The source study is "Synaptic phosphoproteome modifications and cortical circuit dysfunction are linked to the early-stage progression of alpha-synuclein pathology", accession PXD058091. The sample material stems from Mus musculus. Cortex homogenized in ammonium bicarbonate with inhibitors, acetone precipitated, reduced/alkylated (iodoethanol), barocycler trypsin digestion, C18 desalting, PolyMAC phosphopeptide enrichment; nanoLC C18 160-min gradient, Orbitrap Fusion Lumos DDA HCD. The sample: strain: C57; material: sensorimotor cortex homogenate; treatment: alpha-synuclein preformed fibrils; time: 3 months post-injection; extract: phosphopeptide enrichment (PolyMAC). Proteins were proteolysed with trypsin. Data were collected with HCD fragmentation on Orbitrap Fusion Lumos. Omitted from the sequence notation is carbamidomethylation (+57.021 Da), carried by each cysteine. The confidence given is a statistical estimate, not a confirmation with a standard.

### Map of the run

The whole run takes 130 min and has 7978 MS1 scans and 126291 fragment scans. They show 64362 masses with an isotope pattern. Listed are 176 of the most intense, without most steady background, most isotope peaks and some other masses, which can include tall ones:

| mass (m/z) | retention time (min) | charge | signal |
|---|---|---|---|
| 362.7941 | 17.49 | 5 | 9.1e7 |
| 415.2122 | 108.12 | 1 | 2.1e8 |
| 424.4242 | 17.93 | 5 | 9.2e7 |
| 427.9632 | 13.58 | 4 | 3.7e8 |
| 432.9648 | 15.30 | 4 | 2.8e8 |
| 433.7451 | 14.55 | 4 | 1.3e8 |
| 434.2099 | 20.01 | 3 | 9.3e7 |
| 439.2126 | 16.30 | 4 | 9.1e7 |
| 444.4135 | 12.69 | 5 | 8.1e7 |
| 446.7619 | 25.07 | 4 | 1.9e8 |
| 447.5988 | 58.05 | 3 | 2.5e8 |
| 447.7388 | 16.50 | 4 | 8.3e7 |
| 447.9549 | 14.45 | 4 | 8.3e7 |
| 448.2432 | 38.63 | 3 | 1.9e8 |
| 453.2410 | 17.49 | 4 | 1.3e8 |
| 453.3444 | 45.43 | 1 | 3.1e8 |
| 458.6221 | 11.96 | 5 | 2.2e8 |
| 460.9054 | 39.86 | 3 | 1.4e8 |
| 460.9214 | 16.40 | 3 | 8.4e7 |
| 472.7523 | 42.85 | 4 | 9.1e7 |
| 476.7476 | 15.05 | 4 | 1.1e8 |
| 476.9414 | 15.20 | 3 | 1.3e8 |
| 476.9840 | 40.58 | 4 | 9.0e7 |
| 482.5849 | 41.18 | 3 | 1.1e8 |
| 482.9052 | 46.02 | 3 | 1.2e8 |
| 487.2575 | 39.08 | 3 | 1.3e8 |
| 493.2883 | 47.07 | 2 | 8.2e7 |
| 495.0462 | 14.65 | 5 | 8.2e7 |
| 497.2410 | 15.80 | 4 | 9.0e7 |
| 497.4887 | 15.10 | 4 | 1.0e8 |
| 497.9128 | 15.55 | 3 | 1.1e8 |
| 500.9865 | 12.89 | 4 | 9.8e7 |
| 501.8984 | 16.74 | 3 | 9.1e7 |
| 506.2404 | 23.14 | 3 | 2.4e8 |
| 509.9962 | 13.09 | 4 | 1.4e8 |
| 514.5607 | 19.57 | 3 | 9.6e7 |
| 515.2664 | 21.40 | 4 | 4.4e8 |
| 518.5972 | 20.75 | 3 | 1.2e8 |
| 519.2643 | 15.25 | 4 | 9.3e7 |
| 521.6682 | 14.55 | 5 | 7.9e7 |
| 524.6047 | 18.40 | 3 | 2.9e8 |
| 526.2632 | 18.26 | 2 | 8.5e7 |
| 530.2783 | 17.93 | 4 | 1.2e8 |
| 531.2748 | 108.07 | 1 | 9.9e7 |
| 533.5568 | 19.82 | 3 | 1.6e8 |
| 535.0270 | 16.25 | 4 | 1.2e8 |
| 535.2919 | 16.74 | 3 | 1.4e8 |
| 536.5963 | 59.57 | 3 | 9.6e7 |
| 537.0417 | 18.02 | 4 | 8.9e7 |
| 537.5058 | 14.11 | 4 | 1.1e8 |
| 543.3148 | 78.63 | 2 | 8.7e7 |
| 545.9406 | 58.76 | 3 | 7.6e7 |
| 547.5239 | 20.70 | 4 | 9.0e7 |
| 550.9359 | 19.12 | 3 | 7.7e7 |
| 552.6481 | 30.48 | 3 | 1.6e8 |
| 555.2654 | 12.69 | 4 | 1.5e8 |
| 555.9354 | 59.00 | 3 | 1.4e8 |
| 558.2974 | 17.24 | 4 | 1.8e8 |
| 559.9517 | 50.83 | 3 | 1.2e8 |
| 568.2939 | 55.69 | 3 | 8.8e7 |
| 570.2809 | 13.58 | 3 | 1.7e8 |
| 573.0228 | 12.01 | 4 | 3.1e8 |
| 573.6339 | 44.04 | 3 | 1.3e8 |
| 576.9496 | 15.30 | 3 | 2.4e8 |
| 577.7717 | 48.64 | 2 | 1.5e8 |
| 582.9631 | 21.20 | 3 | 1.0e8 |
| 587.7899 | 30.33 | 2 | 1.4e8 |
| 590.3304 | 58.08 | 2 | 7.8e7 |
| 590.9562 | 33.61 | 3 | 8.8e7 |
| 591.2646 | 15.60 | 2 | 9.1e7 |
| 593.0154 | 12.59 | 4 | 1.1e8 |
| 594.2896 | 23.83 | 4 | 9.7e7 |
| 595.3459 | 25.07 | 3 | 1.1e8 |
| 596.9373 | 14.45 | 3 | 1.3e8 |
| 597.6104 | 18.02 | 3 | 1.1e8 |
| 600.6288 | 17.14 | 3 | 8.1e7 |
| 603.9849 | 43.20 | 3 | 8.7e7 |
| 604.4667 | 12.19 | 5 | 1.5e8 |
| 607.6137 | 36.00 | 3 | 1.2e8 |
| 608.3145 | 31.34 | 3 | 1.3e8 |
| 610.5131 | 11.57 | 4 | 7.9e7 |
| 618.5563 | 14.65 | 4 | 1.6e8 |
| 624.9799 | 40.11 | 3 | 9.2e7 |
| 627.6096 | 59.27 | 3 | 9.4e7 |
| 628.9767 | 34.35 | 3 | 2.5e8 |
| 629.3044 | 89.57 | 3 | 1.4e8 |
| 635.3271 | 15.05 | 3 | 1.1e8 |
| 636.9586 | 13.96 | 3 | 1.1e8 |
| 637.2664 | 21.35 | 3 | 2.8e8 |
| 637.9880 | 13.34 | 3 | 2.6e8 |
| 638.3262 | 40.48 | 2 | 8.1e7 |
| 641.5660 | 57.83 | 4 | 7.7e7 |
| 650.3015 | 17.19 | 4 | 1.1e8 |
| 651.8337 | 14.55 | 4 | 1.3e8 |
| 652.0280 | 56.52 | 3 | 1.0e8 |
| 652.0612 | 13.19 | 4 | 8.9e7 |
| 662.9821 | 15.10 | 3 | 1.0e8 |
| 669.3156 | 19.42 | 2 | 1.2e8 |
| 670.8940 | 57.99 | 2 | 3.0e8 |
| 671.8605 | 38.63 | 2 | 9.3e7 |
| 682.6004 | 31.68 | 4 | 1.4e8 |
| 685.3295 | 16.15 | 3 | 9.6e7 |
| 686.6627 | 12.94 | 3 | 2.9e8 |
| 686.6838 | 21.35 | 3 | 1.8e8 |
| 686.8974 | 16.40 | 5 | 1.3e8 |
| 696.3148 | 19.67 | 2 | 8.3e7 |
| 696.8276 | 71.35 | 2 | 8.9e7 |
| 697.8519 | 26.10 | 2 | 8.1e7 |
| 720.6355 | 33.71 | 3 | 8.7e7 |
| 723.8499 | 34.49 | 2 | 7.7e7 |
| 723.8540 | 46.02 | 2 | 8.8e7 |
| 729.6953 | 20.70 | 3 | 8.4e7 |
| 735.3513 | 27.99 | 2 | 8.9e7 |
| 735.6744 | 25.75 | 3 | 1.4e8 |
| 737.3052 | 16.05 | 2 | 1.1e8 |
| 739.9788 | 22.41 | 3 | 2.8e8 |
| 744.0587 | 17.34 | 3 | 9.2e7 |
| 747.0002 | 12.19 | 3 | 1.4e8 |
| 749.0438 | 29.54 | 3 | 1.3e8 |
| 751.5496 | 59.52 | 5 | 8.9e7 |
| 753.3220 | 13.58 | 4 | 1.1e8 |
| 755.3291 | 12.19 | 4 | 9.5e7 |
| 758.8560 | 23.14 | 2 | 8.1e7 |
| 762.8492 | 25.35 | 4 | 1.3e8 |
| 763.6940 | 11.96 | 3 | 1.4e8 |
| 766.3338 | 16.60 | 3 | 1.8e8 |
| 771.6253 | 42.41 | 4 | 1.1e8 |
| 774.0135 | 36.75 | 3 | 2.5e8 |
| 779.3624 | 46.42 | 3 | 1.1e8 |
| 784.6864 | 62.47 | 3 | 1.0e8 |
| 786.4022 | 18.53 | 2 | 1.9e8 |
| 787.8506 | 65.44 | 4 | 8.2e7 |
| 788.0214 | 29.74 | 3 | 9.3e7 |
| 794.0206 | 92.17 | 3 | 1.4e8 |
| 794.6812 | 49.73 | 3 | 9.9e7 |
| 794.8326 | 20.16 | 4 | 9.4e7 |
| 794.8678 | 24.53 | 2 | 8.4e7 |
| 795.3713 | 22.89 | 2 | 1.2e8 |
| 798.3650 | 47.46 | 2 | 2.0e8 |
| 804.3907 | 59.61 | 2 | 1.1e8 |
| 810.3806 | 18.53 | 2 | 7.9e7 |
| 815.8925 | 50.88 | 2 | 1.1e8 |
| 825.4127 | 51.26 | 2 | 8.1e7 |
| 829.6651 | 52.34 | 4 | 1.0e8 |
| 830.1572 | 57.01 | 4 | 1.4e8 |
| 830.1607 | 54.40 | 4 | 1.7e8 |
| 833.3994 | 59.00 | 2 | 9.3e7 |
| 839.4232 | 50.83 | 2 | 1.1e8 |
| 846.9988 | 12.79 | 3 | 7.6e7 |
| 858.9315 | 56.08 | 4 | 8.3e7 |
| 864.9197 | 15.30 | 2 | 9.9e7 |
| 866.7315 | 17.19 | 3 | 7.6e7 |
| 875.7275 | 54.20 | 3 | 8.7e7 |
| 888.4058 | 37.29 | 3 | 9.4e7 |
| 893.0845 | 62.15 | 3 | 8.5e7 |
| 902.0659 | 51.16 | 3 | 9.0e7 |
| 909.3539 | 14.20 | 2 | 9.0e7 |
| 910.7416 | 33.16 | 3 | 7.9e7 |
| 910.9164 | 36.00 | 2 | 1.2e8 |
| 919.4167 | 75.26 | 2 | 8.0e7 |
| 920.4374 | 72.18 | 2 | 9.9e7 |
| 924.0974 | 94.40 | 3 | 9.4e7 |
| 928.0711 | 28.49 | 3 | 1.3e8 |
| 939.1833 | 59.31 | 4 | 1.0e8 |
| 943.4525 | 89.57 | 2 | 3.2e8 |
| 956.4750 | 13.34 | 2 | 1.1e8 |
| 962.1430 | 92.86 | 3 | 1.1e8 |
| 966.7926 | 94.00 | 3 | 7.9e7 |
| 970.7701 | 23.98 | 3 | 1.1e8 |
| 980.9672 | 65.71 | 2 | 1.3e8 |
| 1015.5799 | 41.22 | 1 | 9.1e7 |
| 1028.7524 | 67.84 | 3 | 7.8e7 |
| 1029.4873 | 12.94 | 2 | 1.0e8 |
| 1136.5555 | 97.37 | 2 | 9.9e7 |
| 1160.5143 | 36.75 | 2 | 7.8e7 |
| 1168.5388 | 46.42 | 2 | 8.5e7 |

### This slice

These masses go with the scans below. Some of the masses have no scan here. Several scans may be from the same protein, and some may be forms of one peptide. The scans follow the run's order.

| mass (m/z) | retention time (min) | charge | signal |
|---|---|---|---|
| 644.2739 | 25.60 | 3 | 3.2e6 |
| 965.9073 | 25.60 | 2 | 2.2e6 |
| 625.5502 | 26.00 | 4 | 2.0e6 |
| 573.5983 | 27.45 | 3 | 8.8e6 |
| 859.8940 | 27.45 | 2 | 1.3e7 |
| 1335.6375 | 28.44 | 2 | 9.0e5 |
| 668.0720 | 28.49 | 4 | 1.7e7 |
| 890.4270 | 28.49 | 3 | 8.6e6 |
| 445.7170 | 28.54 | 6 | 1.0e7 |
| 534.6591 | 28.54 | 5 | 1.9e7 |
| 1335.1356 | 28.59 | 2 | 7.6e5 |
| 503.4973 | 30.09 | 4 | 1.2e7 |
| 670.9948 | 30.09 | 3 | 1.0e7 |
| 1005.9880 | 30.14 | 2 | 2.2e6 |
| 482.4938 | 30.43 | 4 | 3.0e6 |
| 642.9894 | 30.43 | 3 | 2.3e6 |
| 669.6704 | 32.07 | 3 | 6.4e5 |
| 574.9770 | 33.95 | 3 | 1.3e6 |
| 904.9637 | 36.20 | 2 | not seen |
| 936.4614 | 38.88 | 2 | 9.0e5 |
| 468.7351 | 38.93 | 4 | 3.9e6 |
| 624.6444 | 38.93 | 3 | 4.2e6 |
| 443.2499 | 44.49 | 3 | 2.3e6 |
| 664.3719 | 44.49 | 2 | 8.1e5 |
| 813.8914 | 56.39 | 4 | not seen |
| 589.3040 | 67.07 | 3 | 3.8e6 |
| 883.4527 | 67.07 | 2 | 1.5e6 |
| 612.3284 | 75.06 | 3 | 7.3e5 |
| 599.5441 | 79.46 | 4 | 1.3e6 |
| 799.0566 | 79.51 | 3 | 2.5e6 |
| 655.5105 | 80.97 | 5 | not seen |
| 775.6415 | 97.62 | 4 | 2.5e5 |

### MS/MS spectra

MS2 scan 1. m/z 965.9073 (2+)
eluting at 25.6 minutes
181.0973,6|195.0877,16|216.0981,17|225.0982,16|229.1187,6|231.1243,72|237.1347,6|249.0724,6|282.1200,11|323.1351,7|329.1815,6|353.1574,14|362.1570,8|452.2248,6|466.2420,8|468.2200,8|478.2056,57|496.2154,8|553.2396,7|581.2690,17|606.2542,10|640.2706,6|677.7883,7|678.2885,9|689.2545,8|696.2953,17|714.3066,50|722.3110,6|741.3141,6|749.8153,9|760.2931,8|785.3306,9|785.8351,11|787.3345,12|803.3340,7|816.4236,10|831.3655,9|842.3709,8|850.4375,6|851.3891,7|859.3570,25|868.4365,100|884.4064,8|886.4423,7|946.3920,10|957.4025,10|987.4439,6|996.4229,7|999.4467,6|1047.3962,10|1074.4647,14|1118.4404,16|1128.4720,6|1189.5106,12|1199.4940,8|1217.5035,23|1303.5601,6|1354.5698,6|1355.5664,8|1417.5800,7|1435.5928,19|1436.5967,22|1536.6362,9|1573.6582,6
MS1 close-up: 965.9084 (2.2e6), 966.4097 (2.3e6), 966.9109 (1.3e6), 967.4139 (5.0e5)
Peak assignments: y2 249.0724; y3 362.1570; y7 714.3066; y9 884.4064; y10 999.4467; y14 1435.5928; b4 496.2154; b5 553.2396; b6 640.2706; b7 803.3340; b9 1047.3962; b10 1118.4404; b11 1217.5035; b12 1354.5698; b12^2 677.7883; b14^2 749.8153; b15^2 785.3306; y7-18 696.2953; y14-18 1417.5800; y16-17^2 842.3709; b4-18 478.2056; b11-18 1199.4940; a4 468.2200; a11 1189.5106; p-17^2 957.4025; int SGA 216.0981; int HGS 282.1200; int SGAL 329.1815; int HSGA 353.1574; b12^2 M+1 678.2885; b15^2 M+1 785.8351; b12 M+1 1355.5664; y14 M+1 1436.5967
First choice: DDKHGSYEN[+0.9840]AVHSGALDD, 99%
Protein: T-complex protein 1 subunit alpha (Tcp1, P11983)

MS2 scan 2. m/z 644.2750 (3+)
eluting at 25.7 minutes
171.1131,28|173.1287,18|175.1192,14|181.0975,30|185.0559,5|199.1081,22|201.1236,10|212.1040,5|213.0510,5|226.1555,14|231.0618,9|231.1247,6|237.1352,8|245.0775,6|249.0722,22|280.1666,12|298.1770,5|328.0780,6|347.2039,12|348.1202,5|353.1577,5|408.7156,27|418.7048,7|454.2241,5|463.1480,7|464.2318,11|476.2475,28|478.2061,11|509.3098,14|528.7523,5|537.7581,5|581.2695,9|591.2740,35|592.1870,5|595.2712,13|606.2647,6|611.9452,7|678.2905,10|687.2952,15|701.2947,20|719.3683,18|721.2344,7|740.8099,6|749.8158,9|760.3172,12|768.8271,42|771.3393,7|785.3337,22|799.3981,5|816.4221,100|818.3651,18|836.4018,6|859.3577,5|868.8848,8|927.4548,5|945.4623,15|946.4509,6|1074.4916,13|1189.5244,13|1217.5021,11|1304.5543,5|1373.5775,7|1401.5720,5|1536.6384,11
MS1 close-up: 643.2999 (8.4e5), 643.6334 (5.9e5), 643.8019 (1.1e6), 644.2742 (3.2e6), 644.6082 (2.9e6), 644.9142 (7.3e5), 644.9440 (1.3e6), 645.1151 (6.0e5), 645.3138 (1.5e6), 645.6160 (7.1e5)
The same neutral mass as scan 1, at another charge and at about the same time. Shared peaks include that scan's b11, b14^2, b15^2 and y2.
Peak assignments: y2 249.0722; b2 231.0618; b11 1217.5021; b14^2 749.8158; b15^2 785.3337; b2-18 213.0510; b4-18 478.2061; b14-18^2 740.8099
First choice: DDKHGSYEN[+0.9840]AVHSGALDD, 70%
Protein: T-complex protein 1 subunit alpha (Tcp1, P11983), if the peptide is right

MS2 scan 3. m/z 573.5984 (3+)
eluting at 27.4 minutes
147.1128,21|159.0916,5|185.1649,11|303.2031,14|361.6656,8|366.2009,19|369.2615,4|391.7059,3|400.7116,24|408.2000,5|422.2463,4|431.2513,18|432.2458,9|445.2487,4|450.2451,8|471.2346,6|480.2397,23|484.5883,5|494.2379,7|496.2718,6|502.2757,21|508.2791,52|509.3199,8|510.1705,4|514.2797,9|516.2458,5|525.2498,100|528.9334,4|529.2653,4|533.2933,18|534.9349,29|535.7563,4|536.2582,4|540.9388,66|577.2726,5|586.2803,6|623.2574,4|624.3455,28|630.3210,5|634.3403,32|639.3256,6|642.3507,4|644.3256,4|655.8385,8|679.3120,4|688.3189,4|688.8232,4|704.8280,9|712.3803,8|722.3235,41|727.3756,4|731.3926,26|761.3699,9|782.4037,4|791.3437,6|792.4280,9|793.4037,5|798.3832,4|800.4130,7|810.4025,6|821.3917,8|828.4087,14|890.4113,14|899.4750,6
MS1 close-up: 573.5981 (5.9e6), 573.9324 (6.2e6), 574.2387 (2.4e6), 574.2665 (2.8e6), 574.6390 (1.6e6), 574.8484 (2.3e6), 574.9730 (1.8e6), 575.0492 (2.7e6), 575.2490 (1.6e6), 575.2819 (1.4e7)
Peak assignments: y1 147.1128; y3 303.2031; y4 432.2458; y5 533.2933; y6 634.3403; y7 731.3926; y7^2 366.2009; b3 369.2615; b4 536.2582; b6 722.3235; b6^2 361.6656; b7 821.3917; y8-98 800.4130; y8-98^2 400.7116; y9-98^2 450.2451; y13-98^2 704.8280; y14-98^2 761.3699; b5-98 509.3199; b6-98 624.3455; b8-98 890.4113; b9-98^2 494.2379; b13-98^2 688.3189; a2 185.1649; p-98^3 540.9388; int RS[+79.9663]AD 510.1705; b13-98^2 M+1 688.8232
First choice: VIRS[+79.9663]ADVS[+79.9663]PTTEGVK, 99%
Protein: Tripartite motif-containing protein 2 (Trim2, Q9ESN6)

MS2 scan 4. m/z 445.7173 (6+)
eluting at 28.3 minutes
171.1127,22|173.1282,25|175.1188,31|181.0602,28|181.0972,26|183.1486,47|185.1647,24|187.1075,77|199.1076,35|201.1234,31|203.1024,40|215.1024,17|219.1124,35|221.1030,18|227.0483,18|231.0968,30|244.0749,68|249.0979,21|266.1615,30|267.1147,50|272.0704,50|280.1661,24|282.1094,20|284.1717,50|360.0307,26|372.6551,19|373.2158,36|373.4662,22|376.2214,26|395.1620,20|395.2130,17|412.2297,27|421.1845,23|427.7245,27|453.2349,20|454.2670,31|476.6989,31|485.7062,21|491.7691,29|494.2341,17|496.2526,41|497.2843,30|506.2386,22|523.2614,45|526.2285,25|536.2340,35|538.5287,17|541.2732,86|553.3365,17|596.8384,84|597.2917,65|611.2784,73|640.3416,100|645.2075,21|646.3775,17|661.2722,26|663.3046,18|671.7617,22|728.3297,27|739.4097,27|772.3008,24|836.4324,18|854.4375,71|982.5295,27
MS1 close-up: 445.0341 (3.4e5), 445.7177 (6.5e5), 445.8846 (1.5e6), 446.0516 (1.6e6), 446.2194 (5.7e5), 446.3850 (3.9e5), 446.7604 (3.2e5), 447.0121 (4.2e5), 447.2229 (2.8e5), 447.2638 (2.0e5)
Peak assignments: y2 284.1717; y3 412.2297; y4 541.2732; y4^3 181.0972; y5 640.3416; y6 739.4097; y7 854.4375; y7^2 427.7245; y8 982.5295; y8^2 491.7691; y10^2 596.8384; y11^2 646.3775; y13^3 497.2843; y2-18 266.1615; y4-18 523.2614; y7-18 836.4324; b2-18 272.0704; int PLKD 454.2670; int VEQH 494.2341; int PLKDV 553.3365
First choice: ECTEGEHAEHPTVPLKDVVEQHK, 90%
Protein: Tripartite motif-containing protein 2 (Trim2, Q9ESN6)

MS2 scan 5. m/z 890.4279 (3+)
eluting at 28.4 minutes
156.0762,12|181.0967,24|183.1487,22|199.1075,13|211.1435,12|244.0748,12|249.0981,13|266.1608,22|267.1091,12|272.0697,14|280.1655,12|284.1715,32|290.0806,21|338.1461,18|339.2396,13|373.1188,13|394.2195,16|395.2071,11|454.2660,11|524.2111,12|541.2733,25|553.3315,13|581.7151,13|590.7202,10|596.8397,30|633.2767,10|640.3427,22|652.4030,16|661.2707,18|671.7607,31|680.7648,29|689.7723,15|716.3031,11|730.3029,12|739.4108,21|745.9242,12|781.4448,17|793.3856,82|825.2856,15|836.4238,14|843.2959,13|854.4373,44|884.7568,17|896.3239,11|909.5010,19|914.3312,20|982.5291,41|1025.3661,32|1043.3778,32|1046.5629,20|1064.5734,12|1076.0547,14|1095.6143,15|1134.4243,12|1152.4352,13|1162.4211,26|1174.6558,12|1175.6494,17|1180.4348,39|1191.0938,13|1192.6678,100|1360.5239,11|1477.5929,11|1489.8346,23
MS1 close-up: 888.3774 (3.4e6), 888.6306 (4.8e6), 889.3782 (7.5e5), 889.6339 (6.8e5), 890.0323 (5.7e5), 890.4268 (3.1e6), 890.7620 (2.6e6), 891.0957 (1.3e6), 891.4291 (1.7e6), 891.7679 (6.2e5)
The same neutral mass as scan 4, at another charge and at about the same time. Recurring here: that scan's y2, y4, y5, y6, y7, y8 and y10^2.
Peak assignments: y2 284.1715; y4 541.2733; y5 640.3427; y6 739.4108; y7 854.4373; y8 982.5291; y9 1095.6143; y10 1192.6678; y10^2 596.8397; y13 1489.8346; b2 290.0806; b7 843.2959; b8 914.3312; b9 1043.3778; b10 1180.4348; b10^2 590.7202; b12^2 689.7723; b13 1477.5929; y2-18 266.1608; y3-18 394.2195; y3-17 395.2071; y7-18 836.4238; y10-18 1174.6558; y10-17 1175.6494; b2-18 272.0697; b3-18 373.1188; b7-18 825.2856; b8-18 896.3239; b9-18 1025.3661; b10-18 1162.4211; b10-18^2 581.7151; b12-18 1360.5239; b12-18^2 680.7648; b13-18^2 730.3029; a10 1152.4352; p-17^3 884.7568; int PT-18 181.0967; int PL-28 183.1487; int PT 199.1075; int PL 211.1435; int EH-18 249.0981; int EH 267.1091; int EHA 338.1461; int PLK 339.2396; int PLKD 454.2660; int PLKDV 553.3315; int PLKDVV 652.4030
First choice: ECTEGEHAEHPTVPLKDVVEQHK, 99%
Protein: Tripartite motif-containing protein 2 (Trim2, Q9ESN6)

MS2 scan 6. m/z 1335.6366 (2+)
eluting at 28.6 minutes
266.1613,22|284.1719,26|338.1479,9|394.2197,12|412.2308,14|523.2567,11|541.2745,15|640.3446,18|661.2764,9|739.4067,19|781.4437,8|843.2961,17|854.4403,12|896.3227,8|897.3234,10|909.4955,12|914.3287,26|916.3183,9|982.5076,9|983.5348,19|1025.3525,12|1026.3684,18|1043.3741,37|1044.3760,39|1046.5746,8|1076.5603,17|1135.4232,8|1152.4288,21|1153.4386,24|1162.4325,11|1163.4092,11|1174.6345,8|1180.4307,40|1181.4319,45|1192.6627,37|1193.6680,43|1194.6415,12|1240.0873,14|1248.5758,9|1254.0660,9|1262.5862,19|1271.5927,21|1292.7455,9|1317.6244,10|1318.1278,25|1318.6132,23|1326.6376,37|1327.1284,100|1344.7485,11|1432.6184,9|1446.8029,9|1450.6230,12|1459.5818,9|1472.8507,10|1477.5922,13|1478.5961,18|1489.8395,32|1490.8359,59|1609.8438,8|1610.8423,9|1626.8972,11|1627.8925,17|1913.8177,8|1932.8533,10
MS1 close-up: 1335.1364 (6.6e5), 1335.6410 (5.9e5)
Peak assignments: y2 284.1719; y3 412.2308; y4 541.2745; y5 640.3446; y6 739.4067; y7 854.4403; y10 1192.6627; y13 1489.8395; y14 1626.8972; y17^2 982.5076; b7 843.2961; b8 914.3287; b9 1043.3741; b10 1180.4307; b13 1477.5922; y2-18 266.1613; y3-18 394.2197; y4-18 523.2567; b8-18 896.3227; b9-18 1025.3525; b10-18 1162.4325; b13-18 1459.5818; b17-17 1913.8177; p-17^2 1326.6376; int EHA 338.1479; b8-18 M+1 897.3234; b9 M+1 1044.3760; b10 M+1 1181.4319; y10 M+1 1193.6680; p-17^2 M+1 1327.1284; b13 M+1 1478.5961; y13 M+1 1490.8359; y14 M+1 1627.8925
First choice: ECTEGEHAEHPTVPLKDVVEQHK isolated at M+1, 99%
Protein: Tripartite motif-containing protein 2 (Trim2, Q9ESN6)

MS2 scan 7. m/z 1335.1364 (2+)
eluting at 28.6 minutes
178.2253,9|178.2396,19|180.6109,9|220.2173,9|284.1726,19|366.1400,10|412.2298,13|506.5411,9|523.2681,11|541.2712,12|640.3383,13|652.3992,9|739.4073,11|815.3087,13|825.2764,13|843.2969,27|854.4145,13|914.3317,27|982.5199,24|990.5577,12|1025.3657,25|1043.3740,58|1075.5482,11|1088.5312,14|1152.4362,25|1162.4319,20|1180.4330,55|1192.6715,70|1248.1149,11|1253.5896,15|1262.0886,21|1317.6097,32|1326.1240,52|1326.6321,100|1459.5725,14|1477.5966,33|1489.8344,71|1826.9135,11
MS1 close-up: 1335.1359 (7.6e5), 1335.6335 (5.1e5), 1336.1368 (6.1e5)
The same neutral mass as scan 4, in a different charge state and at about the same time. Recurring here: scan 4's y2, y3, y4, y5, y6 and y8.
Peak assignments: y2 284.1726; y3 412.2298; y4 541.2712; y5 640.3383; y6 739.4073; y8 982.5199; y10 1192.6715; y13 1489.8344; y19^2 1075.5482; b7 843.2969; b8 914.3317; b9 1043.3740; b10 1180.4330; b13 1477.5966; b22^2 1262.0886; y4-18 523.2681; b7-18 825.2764; b9-18 1025.3657; b10-18 1162.4319; b13-18 1459.5725; a10 1152.4362; p-18^2 1326.1240; p-17^2 1326.6321; int PLKDVV 652.3992
First choice: ECTEGEHAEHPTVPLKDVVEQHK, 99%
Protein: Tripartite motif-containing protein 2 (Trim2, Q9ESN6)

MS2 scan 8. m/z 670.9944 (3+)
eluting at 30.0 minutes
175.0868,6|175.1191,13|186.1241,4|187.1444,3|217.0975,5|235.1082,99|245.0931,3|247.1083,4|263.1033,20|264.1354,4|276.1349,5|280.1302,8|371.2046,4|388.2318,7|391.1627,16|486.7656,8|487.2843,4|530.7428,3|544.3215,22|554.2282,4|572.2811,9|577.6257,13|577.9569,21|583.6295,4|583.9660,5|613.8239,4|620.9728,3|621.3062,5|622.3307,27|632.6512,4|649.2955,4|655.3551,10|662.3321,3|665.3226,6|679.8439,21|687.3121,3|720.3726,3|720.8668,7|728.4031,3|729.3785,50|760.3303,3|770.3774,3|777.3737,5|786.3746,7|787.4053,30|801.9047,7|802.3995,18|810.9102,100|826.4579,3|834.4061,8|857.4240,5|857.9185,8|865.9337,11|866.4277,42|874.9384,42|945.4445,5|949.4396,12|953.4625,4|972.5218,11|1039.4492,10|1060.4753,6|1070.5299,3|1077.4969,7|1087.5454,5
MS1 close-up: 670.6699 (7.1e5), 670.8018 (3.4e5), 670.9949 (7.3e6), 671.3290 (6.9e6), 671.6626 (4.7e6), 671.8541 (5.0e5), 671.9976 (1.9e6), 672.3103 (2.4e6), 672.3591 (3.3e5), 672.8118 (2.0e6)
Peak assignments: y1 175.1191; y3 388.2318; y5 544.3215; y7 787.4053; y9 972.5218; y9^2 486.7656; y10 1087.5454; y11^2 622.3307; y12^2 679.8439; y13^2 729.3785; y14^2 810.9102; y15^2 874.9384; y15^3 583.6295; y16^3 632.6512; b2 263.1033; b3 391.1627; b4 554.2282; b8 1039.4492; y3-17 371.2046; y6-17 655.3551; y7-17 770.3774; y10-17 1070.5299; y13-18^2 720.3726; y13-17^2 720.8668; y14-18^2 801.9047; y14-17^2 802.3995; y15-18^2 865.9337; y15-17^2 866.4277; b2-18 245.0931; a2 235.1082; p-17^3 665.3226; int GK 186.1241; int FQ 276.1349; y15^3 M+1 583.9660
First choice: DFQYVDRDGKDQGVNVR, 99%
Protein: Epsin-1 (Epn1, Q80VP1)

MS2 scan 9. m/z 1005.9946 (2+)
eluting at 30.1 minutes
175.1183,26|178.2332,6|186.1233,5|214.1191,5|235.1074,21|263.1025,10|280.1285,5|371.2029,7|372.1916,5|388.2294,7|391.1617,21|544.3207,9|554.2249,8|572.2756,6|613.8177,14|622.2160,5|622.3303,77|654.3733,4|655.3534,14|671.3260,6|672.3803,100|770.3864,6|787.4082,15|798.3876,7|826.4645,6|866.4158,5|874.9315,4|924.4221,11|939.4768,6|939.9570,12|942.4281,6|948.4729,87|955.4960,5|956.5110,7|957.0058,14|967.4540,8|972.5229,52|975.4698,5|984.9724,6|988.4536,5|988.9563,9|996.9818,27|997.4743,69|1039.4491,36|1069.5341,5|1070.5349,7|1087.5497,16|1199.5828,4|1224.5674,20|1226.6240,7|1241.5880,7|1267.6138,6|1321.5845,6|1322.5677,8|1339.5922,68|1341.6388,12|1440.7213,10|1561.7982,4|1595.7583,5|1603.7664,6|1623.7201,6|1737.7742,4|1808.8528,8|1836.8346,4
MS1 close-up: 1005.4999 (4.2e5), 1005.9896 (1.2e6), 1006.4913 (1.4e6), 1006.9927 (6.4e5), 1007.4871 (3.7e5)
Same neutral mass as scan 8, at another charge and at about the same time. Recurring here: scan 8's y1, y3, y5, y7, y9, y10, y11^2 and y15^2.
Peak assignments: y1 175.1183; y3 388.2294; y5 544.3207; y6 672.3803; y7 787.4082; y9 972.5229; y10 1087.5497; y11^2 622.3303; y15^2 874.9315; y16^2 948.4729; b2 263.1025; b3 391.1617; b4 554.2249; b7 924.4221; b8 1039.4491; b10 1224.5674; b11 1339.5922; b15 1737.7742; y3-17 371.2029; y6-17 655.3534; y7-17 770.3864; y9-17 955.4960; y10-18 1069.5341; y11-17 1226.6240; y11-17^2 613.8177; y12-17^2 671.3260; y13-17 1440.7213; y16-17^2 939.9570; b11-18 1321.5845; b11-17 1322.5677; a2 235.1074; p-18^2 996.9818; p-17^2 997.4743; int GK 186.1233; int VN 214.1191
First choice: DFQYVDRDGKDQGVNVR, 90%
Protein: Epsin-1 (Epn1, Q80VP1)

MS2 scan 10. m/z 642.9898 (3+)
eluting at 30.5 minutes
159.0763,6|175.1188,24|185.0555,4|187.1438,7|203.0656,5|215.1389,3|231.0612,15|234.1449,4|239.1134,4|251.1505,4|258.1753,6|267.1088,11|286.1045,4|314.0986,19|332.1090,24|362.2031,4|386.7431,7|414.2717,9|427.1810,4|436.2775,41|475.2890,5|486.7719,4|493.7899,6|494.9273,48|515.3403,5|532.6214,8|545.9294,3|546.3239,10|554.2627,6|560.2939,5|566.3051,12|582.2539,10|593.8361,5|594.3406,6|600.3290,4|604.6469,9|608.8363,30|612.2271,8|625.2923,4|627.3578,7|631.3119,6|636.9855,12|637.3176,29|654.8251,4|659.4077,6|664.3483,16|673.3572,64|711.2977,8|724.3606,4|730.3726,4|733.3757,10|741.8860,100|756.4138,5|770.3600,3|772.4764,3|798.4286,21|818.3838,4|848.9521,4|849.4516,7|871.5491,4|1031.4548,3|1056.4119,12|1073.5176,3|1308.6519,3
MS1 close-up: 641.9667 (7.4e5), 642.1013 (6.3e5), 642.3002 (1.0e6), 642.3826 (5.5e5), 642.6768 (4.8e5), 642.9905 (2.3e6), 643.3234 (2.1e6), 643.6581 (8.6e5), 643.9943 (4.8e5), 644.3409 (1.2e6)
Peak assignments: y1 175.1188; y4 515.3403; y4^2 258.1753; y6 772.4764; y6^2 386.7431; y7 871.5491; y7^2 436.2775; y8^2 493.7899; y10^2 608.8363; y11^2 673.3572; y12^2 741.8860; y13^2 798.4286; y13^3 532.6214; y14^2 848.9521; y14^3 566.3051; y15^3 604.6469; b2 231.0612; b3 332.1090; b5 582.2539; b6 711.2977; b9 1056.4119; y5-17 627.3578; y11-18^2 664.3483; y12-17^2 733.3757; b3-18 314.0986; b4-18 427.1810; a2 203.0656; p-18^3 636.9855; p-17^3 637.3176; int TL-28 187.1438; int TL 215.1389; int HE-28 239.1134; int LH 251.1505; int HE 267.1088; y14^2 M+1 849.4516
First choice: DDTLHETEDVKEAIRR, 99%
Protein: Cytochrome b-c1 complex subunit 7 (Uqcrb, Q9D855)

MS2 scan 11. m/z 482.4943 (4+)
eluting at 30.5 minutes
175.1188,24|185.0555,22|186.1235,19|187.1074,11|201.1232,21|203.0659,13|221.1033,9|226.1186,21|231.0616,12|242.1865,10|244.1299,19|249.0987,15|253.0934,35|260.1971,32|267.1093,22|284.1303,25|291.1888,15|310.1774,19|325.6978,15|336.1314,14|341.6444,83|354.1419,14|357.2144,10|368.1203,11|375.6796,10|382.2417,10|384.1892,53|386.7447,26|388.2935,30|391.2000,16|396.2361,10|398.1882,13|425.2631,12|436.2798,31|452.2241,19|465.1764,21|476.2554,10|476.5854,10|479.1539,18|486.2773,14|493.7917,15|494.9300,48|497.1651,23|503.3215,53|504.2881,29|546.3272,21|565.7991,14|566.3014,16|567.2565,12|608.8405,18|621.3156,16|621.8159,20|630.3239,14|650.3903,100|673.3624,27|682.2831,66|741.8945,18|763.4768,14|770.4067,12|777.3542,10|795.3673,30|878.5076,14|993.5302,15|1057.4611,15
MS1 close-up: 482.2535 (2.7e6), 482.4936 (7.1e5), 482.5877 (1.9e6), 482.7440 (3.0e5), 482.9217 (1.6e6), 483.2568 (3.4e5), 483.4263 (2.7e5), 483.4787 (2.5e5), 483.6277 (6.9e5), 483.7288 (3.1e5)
The same neutral mass as scan 10, at another charge and at about the same time. The peaks in common include scan 10's y1, y6^2, y7^2, y8^2, y10^2, y11^2, y12^2 and y14^3.
Peak assignments: y1 175.1188; y6^2 386.7447; y7^2 436.2798; y7^3 291.1888; y8^2 493.7917; y10^2 608.8405; y11^2 673.3624; y12^2 741.8945; y12^3 494.9300; y14^3 566.3014; b2 231.0616; a2 203.0659
First choice: DDTLHETEDVKEAIRR, 99%
Protein: Cytochrome b-c1 complex subunit 7 (Uqcrb, Q9D855)
Further peaks fit a co-eluting peptide: GKEHDDIFDKLK [z=3] - b2 186.1235; y2 260.1971; y3 388.2935; b4 452.2241; y4 503.3215; b5 567.2565; y5 650.3903; b6 682.2831; y6 763.4768; b7 795.3673; y7 878.5076; y8 993.5302; b9 1057.4611

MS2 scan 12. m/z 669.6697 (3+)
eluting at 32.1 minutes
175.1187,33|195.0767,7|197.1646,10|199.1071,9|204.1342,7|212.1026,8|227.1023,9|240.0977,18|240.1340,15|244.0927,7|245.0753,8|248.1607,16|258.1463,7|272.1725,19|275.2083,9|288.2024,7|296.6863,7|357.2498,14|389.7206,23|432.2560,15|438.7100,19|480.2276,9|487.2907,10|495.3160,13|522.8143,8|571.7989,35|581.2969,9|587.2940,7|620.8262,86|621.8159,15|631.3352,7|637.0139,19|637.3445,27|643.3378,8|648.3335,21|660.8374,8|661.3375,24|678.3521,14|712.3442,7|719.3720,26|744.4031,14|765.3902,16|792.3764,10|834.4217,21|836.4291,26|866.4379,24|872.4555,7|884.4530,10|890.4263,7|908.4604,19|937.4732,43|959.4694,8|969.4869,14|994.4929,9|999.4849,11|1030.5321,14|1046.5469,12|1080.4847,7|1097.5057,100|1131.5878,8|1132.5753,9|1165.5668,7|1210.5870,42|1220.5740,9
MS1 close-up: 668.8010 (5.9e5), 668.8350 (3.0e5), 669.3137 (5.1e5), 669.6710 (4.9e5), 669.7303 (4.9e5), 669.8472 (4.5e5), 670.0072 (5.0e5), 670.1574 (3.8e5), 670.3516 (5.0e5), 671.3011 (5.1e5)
Peak assignments: y3 357.2498; y8 834.4217; y10 1030.5321; y11 1131.5878; b7^2 438.7100; b10^2 587.2940; b4-98 495.3160; b4-98^2 248.1607; b5-98^2 296.6863; b7-98^2 389.7206; b8-18^2 480.2276; p-98^3 637.0139; p-98^3 M+1 637.3445
First choice: RRIS[+79.9663]PADTPVSESSSPLK, 90%
Protein: T-box brain protein 1 (Tbr1, Q64336)
Further peaks fit a co-eluting peptide: KICTASENFLR [z=2] - y1 175.1187; y2 288.2024; b6 661.3375; y6 765.3902; y7 836.4291; y8 937.4732; y9 1097.5057; y10 1210.5870

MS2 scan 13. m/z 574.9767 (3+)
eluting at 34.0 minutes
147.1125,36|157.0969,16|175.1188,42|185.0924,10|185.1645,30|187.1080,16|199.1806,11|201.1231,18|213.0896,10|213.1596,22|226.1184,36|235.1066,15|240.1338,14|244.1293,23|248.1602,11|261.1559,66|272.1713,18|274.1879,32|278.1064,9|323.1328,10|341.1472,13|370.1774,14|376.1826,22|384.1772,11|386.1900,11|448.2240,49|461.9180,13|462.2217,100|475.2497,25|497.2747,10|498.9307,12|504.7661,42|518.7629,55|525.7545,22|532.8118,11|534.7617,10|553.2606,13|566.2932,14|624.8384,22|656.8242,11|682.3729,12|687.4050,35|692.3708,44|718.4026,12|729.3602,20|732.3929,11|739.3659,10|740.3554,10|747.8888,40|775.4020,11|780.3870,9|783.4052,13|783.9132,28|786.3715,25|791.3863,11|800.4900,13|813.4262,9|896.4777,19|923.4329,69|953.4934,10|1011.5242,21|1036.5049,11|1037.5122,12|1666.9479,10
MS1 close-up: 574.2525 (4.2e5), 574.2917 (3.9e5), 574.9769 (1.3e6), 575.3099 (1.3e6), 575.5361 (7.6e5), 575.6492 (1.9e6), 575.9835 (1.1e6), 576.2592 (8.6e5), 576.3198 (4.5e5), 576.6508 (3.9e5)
Peak assignments: y1 147.1125; y2 261.1559; y3 376.1826; y4 475.2497; y6 687.4050; y7 800.4900; y14^2 783.9132; b2 157.0969; b3 244.1293; b7 729.3602; b8 786.3715; b9 923.4329; b9^2 462.2217; b10 1036.5049; b10^2 518.7629; b12^2 624.8384; y14-17^2 775.4020; b3-18 226.1184; b11-18^2 566.2932; b15-17^2 780.3870; int IV-28 185.1645; int VS 187.1080; int IV 213.1596; b10 M+1 1037.5122
First choice: GVSVDRN[+0.9840]GHIIVVDNK, 95%
Protein: Tripartite motif-containing protein 2 (Trim2, Q9ESN6)

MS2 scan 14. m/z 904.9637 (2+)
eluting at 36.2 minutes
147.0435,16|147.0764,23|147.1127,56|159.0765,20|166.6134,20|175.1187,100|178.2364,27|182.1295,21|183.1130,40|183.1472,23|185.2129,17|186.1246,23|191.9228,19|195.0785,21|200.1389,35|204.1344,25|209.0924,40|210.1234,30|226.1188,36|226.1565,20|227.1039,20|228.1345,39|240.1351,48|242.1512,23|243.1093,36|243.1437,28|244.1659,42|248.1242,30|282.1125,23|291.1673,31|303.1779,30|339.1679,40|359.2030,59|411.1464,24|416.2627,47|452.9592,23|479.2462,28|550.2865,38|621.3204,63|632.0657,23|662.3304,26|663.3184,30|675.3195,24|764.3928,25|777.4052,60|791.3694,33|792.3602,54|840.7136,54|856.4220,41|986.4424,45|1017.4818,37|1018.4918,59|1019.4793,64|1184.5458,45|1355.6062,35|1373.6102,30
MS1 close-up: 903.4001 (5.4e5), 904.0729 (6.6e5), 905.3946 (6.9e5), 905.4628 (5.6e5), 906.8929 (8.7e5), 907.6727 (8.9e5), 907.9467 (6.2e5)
Peak assignments: y1 147.1127; y2 204.1344; y3 291.1673; y5 479.2462; y6 550.2865; y7 621.3204; y9 777.4052; b2 243.1437; b7 791.3694; y2-18 186.1246; b2-17 226.1188; int GVA 228.1345; int VAA 242.1512
First choice: NKGEFTNLQGVAASTSGK, 99%
Protein: Tripartite motif-containing protein 2 (Trim2, Q9ESN6)

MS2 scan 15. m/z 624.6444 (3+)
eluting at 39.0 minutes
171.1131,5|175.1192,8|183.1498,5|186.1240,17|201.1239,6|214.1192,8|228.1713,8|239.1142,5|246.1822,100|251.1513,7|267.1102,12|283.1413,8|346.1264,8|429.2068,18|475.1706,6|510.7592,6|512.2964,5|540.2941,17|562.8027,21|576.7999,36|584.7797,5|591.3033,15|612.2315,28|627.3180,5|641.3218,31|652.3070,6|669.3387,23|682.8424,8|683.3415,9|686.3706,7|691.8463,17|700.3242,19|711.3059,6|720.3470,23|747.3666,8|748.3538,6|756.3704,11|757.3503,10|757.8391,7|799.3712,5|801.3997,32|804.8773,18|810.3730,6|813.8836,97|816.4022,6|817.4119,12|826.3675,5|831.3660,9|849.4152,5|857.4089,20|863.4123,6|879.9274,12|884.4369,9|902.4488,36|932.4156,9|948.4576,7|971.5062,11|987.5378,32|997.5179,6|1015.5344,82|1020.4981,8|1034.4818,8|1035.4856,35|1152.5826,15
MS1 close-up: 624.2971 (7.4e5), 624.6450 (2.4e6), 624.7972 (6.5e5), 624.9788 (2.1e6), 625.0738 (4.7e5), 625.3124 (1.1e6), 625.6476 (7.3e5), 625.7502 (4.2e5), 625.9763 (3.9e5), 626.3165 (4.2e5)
Peak assignments: y2 246.1822; y5 591.3033; y6 720.3470; y7 857.4089; y7^2 429.2068; y15^2 879.9274; b2 171.1131; b6 686.3706; b7 801.3997; b8 902.4488; b9 1015.5344; b10 1152.5826; b10^2 576.7999; b11^2 641.3218; b12^2 691.8463; b13^2 756.3704; b14^2 813.8836; b15^2 863.4123; y2-18 228.1713; y10-18^2 584.7797; b6-17 669.3387; b8-18 884.4369; b9-18 997.5179; b12-18^2 682.8424; b13-18^2 747.3666; b14-18^2 804.8773; a9 987.5378; int HE-28 239.1142; int LH 251.1513; int HE 267.1102; int TED 346.1264; int ETED 475.1706; b12-18^2 M+1 683.3415
First choice: LGLMRDDTLHETEDVK, 99%
Protein: Cytochrome b-c1 complex subunit 7 (Uqcrb, Q9D855)

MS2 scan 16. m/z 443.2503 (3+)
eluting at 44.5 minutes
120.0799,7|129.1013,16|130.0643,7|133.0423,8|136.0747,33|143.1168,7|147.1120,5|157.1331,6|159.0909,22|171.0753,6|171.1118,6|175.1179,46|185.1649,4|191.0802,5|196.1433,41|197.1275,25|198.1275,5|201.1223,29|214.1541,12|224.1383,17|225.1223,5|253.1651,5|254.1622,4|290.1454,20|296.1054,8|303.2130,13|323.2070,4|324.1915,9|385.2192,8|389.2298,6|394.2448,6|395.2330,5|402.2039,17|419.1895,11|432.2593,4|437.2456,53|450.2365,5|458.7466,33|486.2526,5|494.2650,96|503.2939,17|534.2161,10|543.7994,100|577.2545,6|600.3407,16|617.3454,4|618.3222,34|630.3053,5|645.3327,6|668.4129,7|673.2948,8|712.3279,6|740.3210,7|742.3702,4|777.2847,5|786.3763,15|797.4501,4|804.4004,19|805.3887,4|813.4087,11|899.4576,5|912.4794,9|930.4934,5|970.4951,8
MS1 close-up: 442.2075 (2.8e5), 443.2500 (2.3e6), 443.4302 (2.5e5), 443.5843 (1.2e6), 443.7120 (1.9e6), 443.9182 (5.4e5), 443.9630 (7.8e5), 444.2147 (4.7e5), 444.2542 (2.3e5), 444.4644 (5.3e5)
Peak assignments: y1 175.1179; y2 290.1454; y3 419.1895; y4 534.2161; y6^2 402.2039; y7^2 458.7466; y8^2 494.2650; y9^2 543.7994; y10^2 600.3407; y5-17 673.2948; y6-17 786.3763; y7-17 899.4576; y7-17^2 450.2365; y8-17 970.4951; b2-18 224.1383; b2-17 225.1223; b3-18 323.2070; b3-17 324.1915; b4-18 394.2448; b4-17 395.2330; a2 214.1541; p-18^3 437.2456; int VA-28 143.1168; int VA 171.1118
First choice: QLVALLRDEDR, 99%
Protein: Epsin-1 (Epn1, Q80VP1)
Further peaks fit a co-eluting peptide: DIRPYCYWDAEKR [z=4] - y2 303.2130; b3 385.2192; y3 432.2593; y4 503.2939; y5 618.3222; b5 645.3327; y6 804.4004

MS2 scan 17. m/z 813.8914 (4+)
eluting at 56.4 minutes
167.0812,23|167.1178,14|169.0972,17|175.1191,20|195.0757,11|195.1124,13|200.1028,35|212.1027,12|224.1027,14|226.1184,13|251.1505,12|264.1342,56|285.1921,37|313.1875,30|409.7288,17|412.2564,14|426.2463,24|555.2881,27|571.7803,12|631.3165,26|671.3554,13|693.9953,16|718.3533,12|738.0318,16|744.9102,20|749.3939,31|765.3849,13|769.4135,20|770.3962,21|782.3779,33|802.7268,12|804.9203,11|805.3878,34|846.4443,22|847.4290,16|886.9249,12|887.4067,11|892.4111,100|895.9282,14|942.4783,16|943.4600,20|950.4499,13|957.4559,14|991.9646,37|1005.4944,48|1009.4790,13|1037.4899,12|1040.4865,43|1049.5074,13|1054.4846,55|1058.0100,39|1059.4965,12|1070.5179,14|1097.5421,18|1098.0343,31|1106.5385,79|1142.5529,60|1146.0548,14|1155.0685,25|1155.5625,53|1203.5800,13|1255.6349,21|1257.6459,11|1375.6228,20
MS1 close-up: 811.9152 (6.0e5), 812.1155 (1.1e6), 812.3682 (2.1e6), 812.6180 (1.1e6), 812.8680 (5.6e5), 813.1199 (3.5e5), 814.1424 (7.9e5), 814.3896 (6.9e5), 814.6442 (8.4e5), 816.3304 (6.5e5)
Peak assignments: y1 175.1191; y6 631.3165; y7 718.3533; y8 805.3878; y9 892.4111; y10 1005.4944; y11 1142.5529; y11^2 571.7803; y12 1255.6349; y18^2 1009.4790; y19^2 1058.0100; y20^2 1106.5385; y20^3 738.0318; y21^2 1155.0685; y22^2 1203.5800; y22^3 802.7268; y29^3 1037.4899; b3 200.1028; b4 313.1875; b5 412.2564; y17-17^2 950.4499; y19-17^2 1049.5074; y20-18^2 1097.5421; y20-17^2 1098.0343; y21-18^2 1146.0548; b9-98 749.3939; b10-98 846.4443; a4 285.1921; int PP-28 167.1178; int PP 195.1124; int NP 212.1027; int PQ 226.1184; int IH 251.1505; y21^2 M+1 1155.5625
First choice: AAGLVNPGS[+79.9663]PPPPTQQNQYIHISSSPQSSGR, 99%
Protein: Ataxin-1 (Atxn1, P54254)

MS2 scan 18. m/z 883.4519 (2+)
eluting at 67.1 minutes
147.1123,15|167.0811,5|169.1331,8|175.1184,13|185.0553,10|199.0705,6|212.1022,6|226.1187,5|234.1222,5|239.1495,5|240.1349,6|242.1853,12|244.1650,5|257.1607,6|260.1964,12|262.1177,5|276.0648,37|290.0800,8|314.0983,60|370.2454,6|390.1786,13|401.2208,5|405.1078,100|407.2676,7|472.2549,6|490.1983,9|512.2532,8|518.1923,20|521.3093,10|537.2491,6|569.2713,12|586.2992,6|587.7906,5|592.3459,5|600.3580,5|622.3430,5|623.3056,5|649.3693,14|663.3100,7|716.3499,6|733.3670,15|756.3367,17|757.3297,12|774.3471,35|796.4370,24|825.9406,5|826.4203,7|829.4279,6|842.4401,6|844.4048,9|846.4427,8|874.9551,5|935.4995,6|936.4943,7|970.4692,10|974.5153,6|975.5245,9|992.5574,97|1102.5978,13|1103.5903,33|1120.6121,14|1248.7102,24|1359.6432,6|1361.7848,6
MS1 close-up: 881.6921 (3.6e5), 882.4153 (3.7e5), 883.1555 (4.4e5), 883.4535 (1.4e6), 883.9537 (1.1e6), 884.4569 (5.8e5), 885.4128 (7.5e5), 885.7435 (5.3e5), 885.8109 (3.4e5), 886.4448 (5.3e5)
Peak assignments: y1 147.1123; y2 260.1964; y3 407.2676; y4 521.3093; y5 592.3459; y6 649.3693; y7 796.4370; y9 992.5574; y10 1120.6121; y11 1248.7102; y12 1361.7848; y14^2 825.9406; b2 276.0648; b3 405.1078; b4 518.1923; b6 774.3471; b8 970.4692; b10^2 587.7906; b11^2 623.3056; b12 1359.6432; y2-18 242.1853; y9-17 975.5245; y10-17 1103.5903; b6-18 756.3367; b6-17 757.3297; a4 490.1983; int QP 226.1187; int NF-28 234.1222; int KQ 257.1607; int NF 262.1177; int CE 290.0800; int IKQ 370.2454; int FGAN 390.1786; int PVFG 401.2208; int QPVF 472.2549; int PVFGAN 586.2992
First choice: DCEIKQPVFGANFIK, 99%
Protein: WW domain-binding protein 2 (Wbp2, P97765)

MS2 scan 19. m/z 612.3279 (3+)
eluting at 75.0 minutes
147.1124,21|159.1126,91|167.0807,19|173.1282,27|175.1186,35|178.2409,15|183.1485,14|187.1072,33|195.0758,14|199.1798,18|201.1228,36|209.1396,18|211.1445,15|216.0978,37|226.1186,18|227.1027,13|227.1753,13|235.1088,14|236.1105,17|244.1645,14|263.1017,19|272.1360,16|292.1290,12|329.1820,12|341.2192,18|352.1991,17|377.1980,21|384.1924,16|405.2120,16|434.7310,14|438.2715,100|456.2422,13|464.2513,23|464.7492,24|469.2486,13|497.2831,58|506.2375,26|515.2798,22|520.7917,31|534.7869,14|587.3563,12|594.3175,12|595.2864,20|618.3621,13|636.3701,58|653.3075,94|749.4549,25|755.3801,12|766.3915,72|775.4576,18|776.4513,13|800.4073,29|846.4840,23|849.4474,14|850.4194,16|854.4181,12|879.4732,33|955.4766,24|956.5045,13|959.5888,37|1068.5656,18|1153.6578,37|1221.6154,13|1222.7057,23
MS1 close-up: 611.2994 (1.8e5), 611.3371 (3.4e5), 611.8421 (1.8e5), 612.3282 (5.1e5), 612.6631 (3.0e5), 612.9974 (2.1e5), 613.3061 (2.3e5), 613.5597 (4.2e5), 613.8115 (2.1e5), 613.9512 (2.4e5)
Peak assignments: y1 147.1124; y2 244.1645; y3 341.2192; y4 438.2715; y6 636.3701; y7 749.4549; y9 959.5888; b2 187.1072; b5 515.2798; y6-18 618.3621; y12-98 1222.7057; b6-18 594.3175; a2 159.1126; int SQL 329.1820
First choice: SVSQLPS[+79.9663]PPLLPTPPPK, 98%
Protein: Phosphatase and actin regulator 3 (Phactr3, Q8BYK5)

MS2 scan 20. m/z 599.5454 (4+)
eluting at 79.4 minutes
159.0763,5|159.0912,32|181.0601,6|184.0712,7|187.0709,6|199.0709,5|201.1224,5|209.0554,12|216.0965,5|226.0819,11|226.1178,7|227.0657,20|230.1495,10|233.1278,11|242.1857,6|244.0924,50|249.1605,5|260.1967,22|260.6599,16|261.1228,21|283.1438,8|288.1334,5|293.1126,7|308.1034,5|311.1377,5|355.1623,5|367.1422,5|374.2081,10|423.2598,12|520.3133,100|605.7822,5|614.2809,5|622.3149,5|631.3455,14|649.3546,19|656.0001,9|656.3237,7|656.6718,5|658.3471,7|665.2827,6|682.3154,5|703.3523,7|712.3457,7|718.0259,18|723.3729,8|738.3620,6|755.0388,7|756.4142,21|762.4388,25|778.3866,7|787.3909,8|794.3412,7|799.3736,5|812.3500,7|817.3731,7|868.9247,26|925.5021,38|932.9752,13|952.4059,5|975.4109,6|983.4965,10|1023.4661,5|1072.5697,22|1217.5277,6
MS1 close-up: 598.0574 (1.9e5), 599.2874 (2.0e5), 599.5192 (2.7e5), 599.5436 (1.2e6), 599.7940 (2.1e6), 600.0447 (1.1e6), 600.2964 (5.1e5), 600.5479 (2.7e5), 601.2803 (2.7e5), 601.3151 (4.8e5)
Peak assignments: y2 260.1967; y3 423.2598; y4 520.3133; y4^2 260.6599; y5 649.3546; y6 762.4388; y7 925.5021; y8 1072.5697; y10^2 658.3471; y12^2 787.3909; y13^2 868.9247; y14^2 932.9752; y14^3 622.3149; y15^2 983.4965; y15^3 656.0001; y16^3 718.0259; b2 244.0924; y2-18 242.1857; y5-18 631.3455; y12-18^2 778.3866; b2-18 226.0819; b2-17 227.0657; a2 216.0965; int TK 230.1495; int PY-28 233.1278; int PY 261.1228; int FY-28 283.1438; int WT 288.1334; int YE 293.1126; int FY 311.1377; int PYL 374.2081; immonium W 159.0912
First choice: DQWTKYEEDKFYLEPYLK, 99%
Protein: Cytochrome b-c1 complex subunit 7 (Uqcrb, Q9D855)

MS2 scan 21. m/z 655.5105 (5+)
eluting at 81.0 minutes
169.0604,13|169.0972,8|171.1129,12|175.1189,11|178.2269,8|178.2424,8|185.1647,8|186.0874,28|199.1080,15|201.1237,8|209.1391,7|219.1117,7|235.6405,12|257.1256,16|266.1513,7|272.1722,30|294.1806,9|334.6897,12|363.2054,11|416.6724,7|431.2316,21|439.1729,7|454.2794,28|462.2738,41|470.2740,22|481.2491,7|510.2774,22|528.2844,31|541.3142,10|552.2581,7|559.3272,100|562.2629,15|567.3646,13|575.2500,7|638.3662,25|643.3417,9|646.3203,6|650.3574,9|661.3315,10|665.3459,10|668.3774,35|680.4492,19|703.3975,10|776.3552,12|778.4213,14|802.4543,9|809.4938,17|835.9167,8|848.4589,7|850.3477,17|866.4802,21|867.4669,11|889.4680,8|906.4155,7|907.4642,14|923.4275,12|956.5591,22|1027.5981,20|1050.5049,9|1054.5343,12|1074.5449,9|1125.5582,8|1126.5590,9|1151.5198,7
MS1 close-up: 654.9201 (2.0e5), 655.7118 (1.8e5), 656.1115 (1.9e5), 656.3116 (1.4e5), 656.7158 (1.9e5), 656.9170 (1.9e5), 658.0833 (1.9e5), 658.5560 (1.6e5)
Peak assignments: y1 175.1189; y4 470.2740; y4^2 235.6405; y6 668.3774; y6^2 334.6897; y8 866.4802; b6 575.2500; b9 850.3477; y6-18 650.3574; y8-18 848.4589; y13-98^2 643.3417; y23-18^2 1125.5582
First choice: SPGAFDMSGVGGSLAESVGSPPPAAT[+79.9663]PTPTPPTR, 20%; alternatively SPGAFDMSGVGGSLAESVGS[+79.9663]PPPAATPTPTPPTR, 20%; alternatively SPGAFDMSGVGGS[+79.9663]LAESVGSPPPAATPTPTPPTR, 10%; alternatively SPGAFDMSGVGGSLAES[+79.9663]VGSPPPAATPTPTPPTR, 5%
The peaks do not settle the modification site.
Protein: Epsin-1 (Epn1, Q80VP1), if the peptide is right

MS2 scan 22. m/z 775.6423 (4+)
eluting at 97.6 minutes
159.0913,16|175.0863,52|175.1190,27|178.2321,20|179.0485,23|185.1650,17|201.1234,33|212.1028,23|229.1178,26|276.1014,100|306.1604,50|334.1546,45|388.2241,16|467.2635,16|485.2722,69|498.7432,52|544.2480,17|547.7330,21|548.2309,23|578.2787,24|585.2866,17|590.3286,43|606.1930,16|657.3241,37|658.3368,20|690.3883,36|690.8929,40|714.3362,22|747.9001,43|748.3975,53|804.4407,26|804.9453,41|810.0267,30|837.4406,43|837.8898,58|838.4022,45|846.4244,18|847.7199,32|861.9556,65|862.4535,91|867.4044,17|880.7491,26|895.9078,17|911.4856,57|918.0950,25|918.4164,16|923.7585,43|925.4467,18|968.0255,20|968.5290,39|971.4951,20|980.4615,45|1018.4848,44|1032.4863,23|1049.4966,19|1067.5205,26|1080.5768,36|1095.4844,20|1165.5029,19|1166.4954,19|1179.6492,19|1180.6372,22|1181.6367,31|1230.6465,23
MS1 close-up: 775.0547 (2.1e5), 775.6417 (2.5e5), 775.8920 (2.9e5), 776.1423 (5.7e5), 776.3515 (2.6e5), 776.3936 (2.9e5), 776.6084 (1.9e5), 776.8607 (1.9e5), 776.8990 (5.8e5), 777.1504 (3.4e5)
Peak assignments: y4 388.2241; y5 485.2722; y9 837.4406; y11 1080.5768; y12 1179.6492; y12^2 590.3286; y14^2 690.3883; y15^2 747.9001; y16^2 804.4407; y17^2 861.9556; y18^2 911.4856; y19^2 968.0255; b11 1165.5029; y5-18 467.2635; b5-98 544.2480; b6-98 657.3241; b7-98 714.3362; b9-98 925.4467; b11-98 1067.5205; y14^2 M+1 690.8929; y15^2 M+1 748.3975; y16^2 M+1 804.9453; y17^2 M+1 862.4535; y19^2 M+1 968.5290
First choice: T[+79.9663]PESFLGPNAALVDLDSLVSRPGPTPPGSK, 85%; alternatively TPES[+79.9663]FLGPNAALVDLDSLVSRPGPTPPGSK, 10%
The peaks do not settle the modification site.
Protein: Epsin-1 (Epn1, Q80VP1)

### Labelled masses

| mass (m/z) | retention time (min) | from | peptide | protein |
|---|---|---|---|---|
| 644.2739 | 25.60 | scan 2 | DDKHGSYEN[+0.9840]AVHSGALDD (uncertain) | Tcp1, if the peptide is right |
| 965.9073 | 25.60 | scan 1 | DDKHGSYEN[+0.9840]AVHSGALDD | Tcp1 |
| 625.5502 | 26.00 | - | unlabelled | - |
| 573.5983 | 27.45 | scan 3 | VIRS[+79.9663]ADVS[+79.9663]PTTEGVK | Trim2 |
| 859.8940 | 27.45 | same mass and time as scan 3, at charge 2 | VIRS[+79.9663]ADVS[+79.9663]PTTEGVK | Trim2 |
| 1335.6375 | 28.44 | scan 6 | ECTEGEHAEHPTVPLKDVVEQHK isolated at M+1 | Trim2 |
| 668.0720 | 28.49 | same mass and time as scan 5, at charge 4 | ECTEGEHAEHPTVPLKDVVEQHK | Trim2 |
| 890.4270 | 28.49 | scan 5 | ECTEGEHAEHPTVPLKDVVEQHK | Trim2 |
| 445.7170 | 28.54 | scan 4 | ECTEGEHAEHPTVPLKDVVEQHK | Trim2 |
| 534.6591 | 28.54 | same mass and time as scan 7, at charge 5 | ECTEGEHAEHPTVPLKDVVEQHK | Trim2 |
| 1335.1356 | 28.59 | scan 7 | ECTEGEHAEHPTVPLKDVVEQHK | Trim2 |
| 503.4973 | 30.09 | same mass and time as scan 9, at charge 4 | DFQYVDRDGKDQGVNVR | Epn1 |
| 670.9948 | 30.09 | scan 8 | DFQYVDRDGKDQGVNVR | Epn1 |
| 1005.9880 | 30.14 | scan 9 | DFQYVDRDGKDQGVNVR | Epn1 |
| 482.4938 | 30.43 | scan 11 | DDTLHETEDVKEAIRR | Uqcrb |
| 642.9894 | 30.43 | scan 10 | DDTLHETEDVKEAIRR | Uqcrb |
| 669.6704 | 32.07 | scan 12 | RRIS[+79.9663]PADTPVSESSSPLK | Tbr1 |
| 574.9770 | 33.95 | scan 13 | GVSVDRN[+0.9840]GHIIVVDNK | Trim2 |
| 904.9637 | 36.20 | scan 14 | NKGEFTNLQGVAASTSGK | Trim2 |
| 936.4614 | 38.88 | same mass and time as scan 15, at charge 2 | LGLMRDDTLHETEDVK | Uqcrb |
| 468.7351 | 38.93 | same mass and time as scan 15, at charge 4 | LGLMRDDTLHETEDVK | Uqcrb |
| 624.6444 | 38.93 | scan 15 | LGLMRDDTLHETEDVK | Uqcrb |
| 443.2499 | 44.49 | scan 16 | QLVALLRDEDR | Epn1 |
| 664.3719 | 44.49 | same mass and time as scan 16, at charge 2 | QLVALLRDEDR | Epn1 |
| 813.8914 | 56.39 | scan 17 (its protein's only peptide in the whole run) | AAGLVNPGS[+79.9663]PPPPTQQNQYIHISSSPQSSGR | Atxn1 (rests on one peptide) |
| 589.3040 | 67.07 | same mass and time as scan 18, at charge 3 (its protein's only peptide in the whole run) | DCEIKQPVFGANFIK | Wbp2 (rests on one peptide) |
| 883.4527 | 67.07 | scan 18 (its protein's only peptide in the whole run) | DCEIKQPVFGANFIK | Wbp2 (rests on one peptide) |
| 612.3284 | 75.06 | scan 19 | SVSQLPS[+79.9663]PPLLPTPPPK | Phactr3 |
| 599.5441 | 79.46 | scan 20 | DQWTKYEEDKFYLEPYLK | Uqcrb |
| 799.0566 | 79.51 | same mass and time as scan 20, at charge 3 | DQWTKYEEDKFYLEPYLK | Uqcrb |
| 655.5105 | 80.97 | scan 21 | SPGAFDMSGVGGSLAESVGSPPPAAT[+79.9663]PTPTPPTR (only a guess) | Epn1, if the peptide is right |
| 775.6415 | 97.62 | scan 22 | T[+79.9663]PESFLGPNAALVDLDSLVSRPGPTPPGSK (site uncertain) | Epn1 |

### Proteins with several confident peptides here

- Scans 3, 4, 5, 6, 7, 13 and 14: 4 peptides of Tripartite motif-containing protein 2 (Trim2, Q9ESN6). These scans cover residues 140-162, 421-435, 482-499 and 580-595 of its 744 residues.
- Scans 8, 9, 16 and 22: 3 peptides of Epsin-1 (Epn1, Q80VP1). These scans cover residues 108-124, 129-139 and 469-498 of its 575 residues. Scan 21 may belong here too.
- Scans 10, 11, 15 and 20: 3 peptides of Cytochrome b-c1 complex subunit 7 (Uqcrb, Q9D855). These scans cover residues 30-50 and 79-96 of its 111 residues.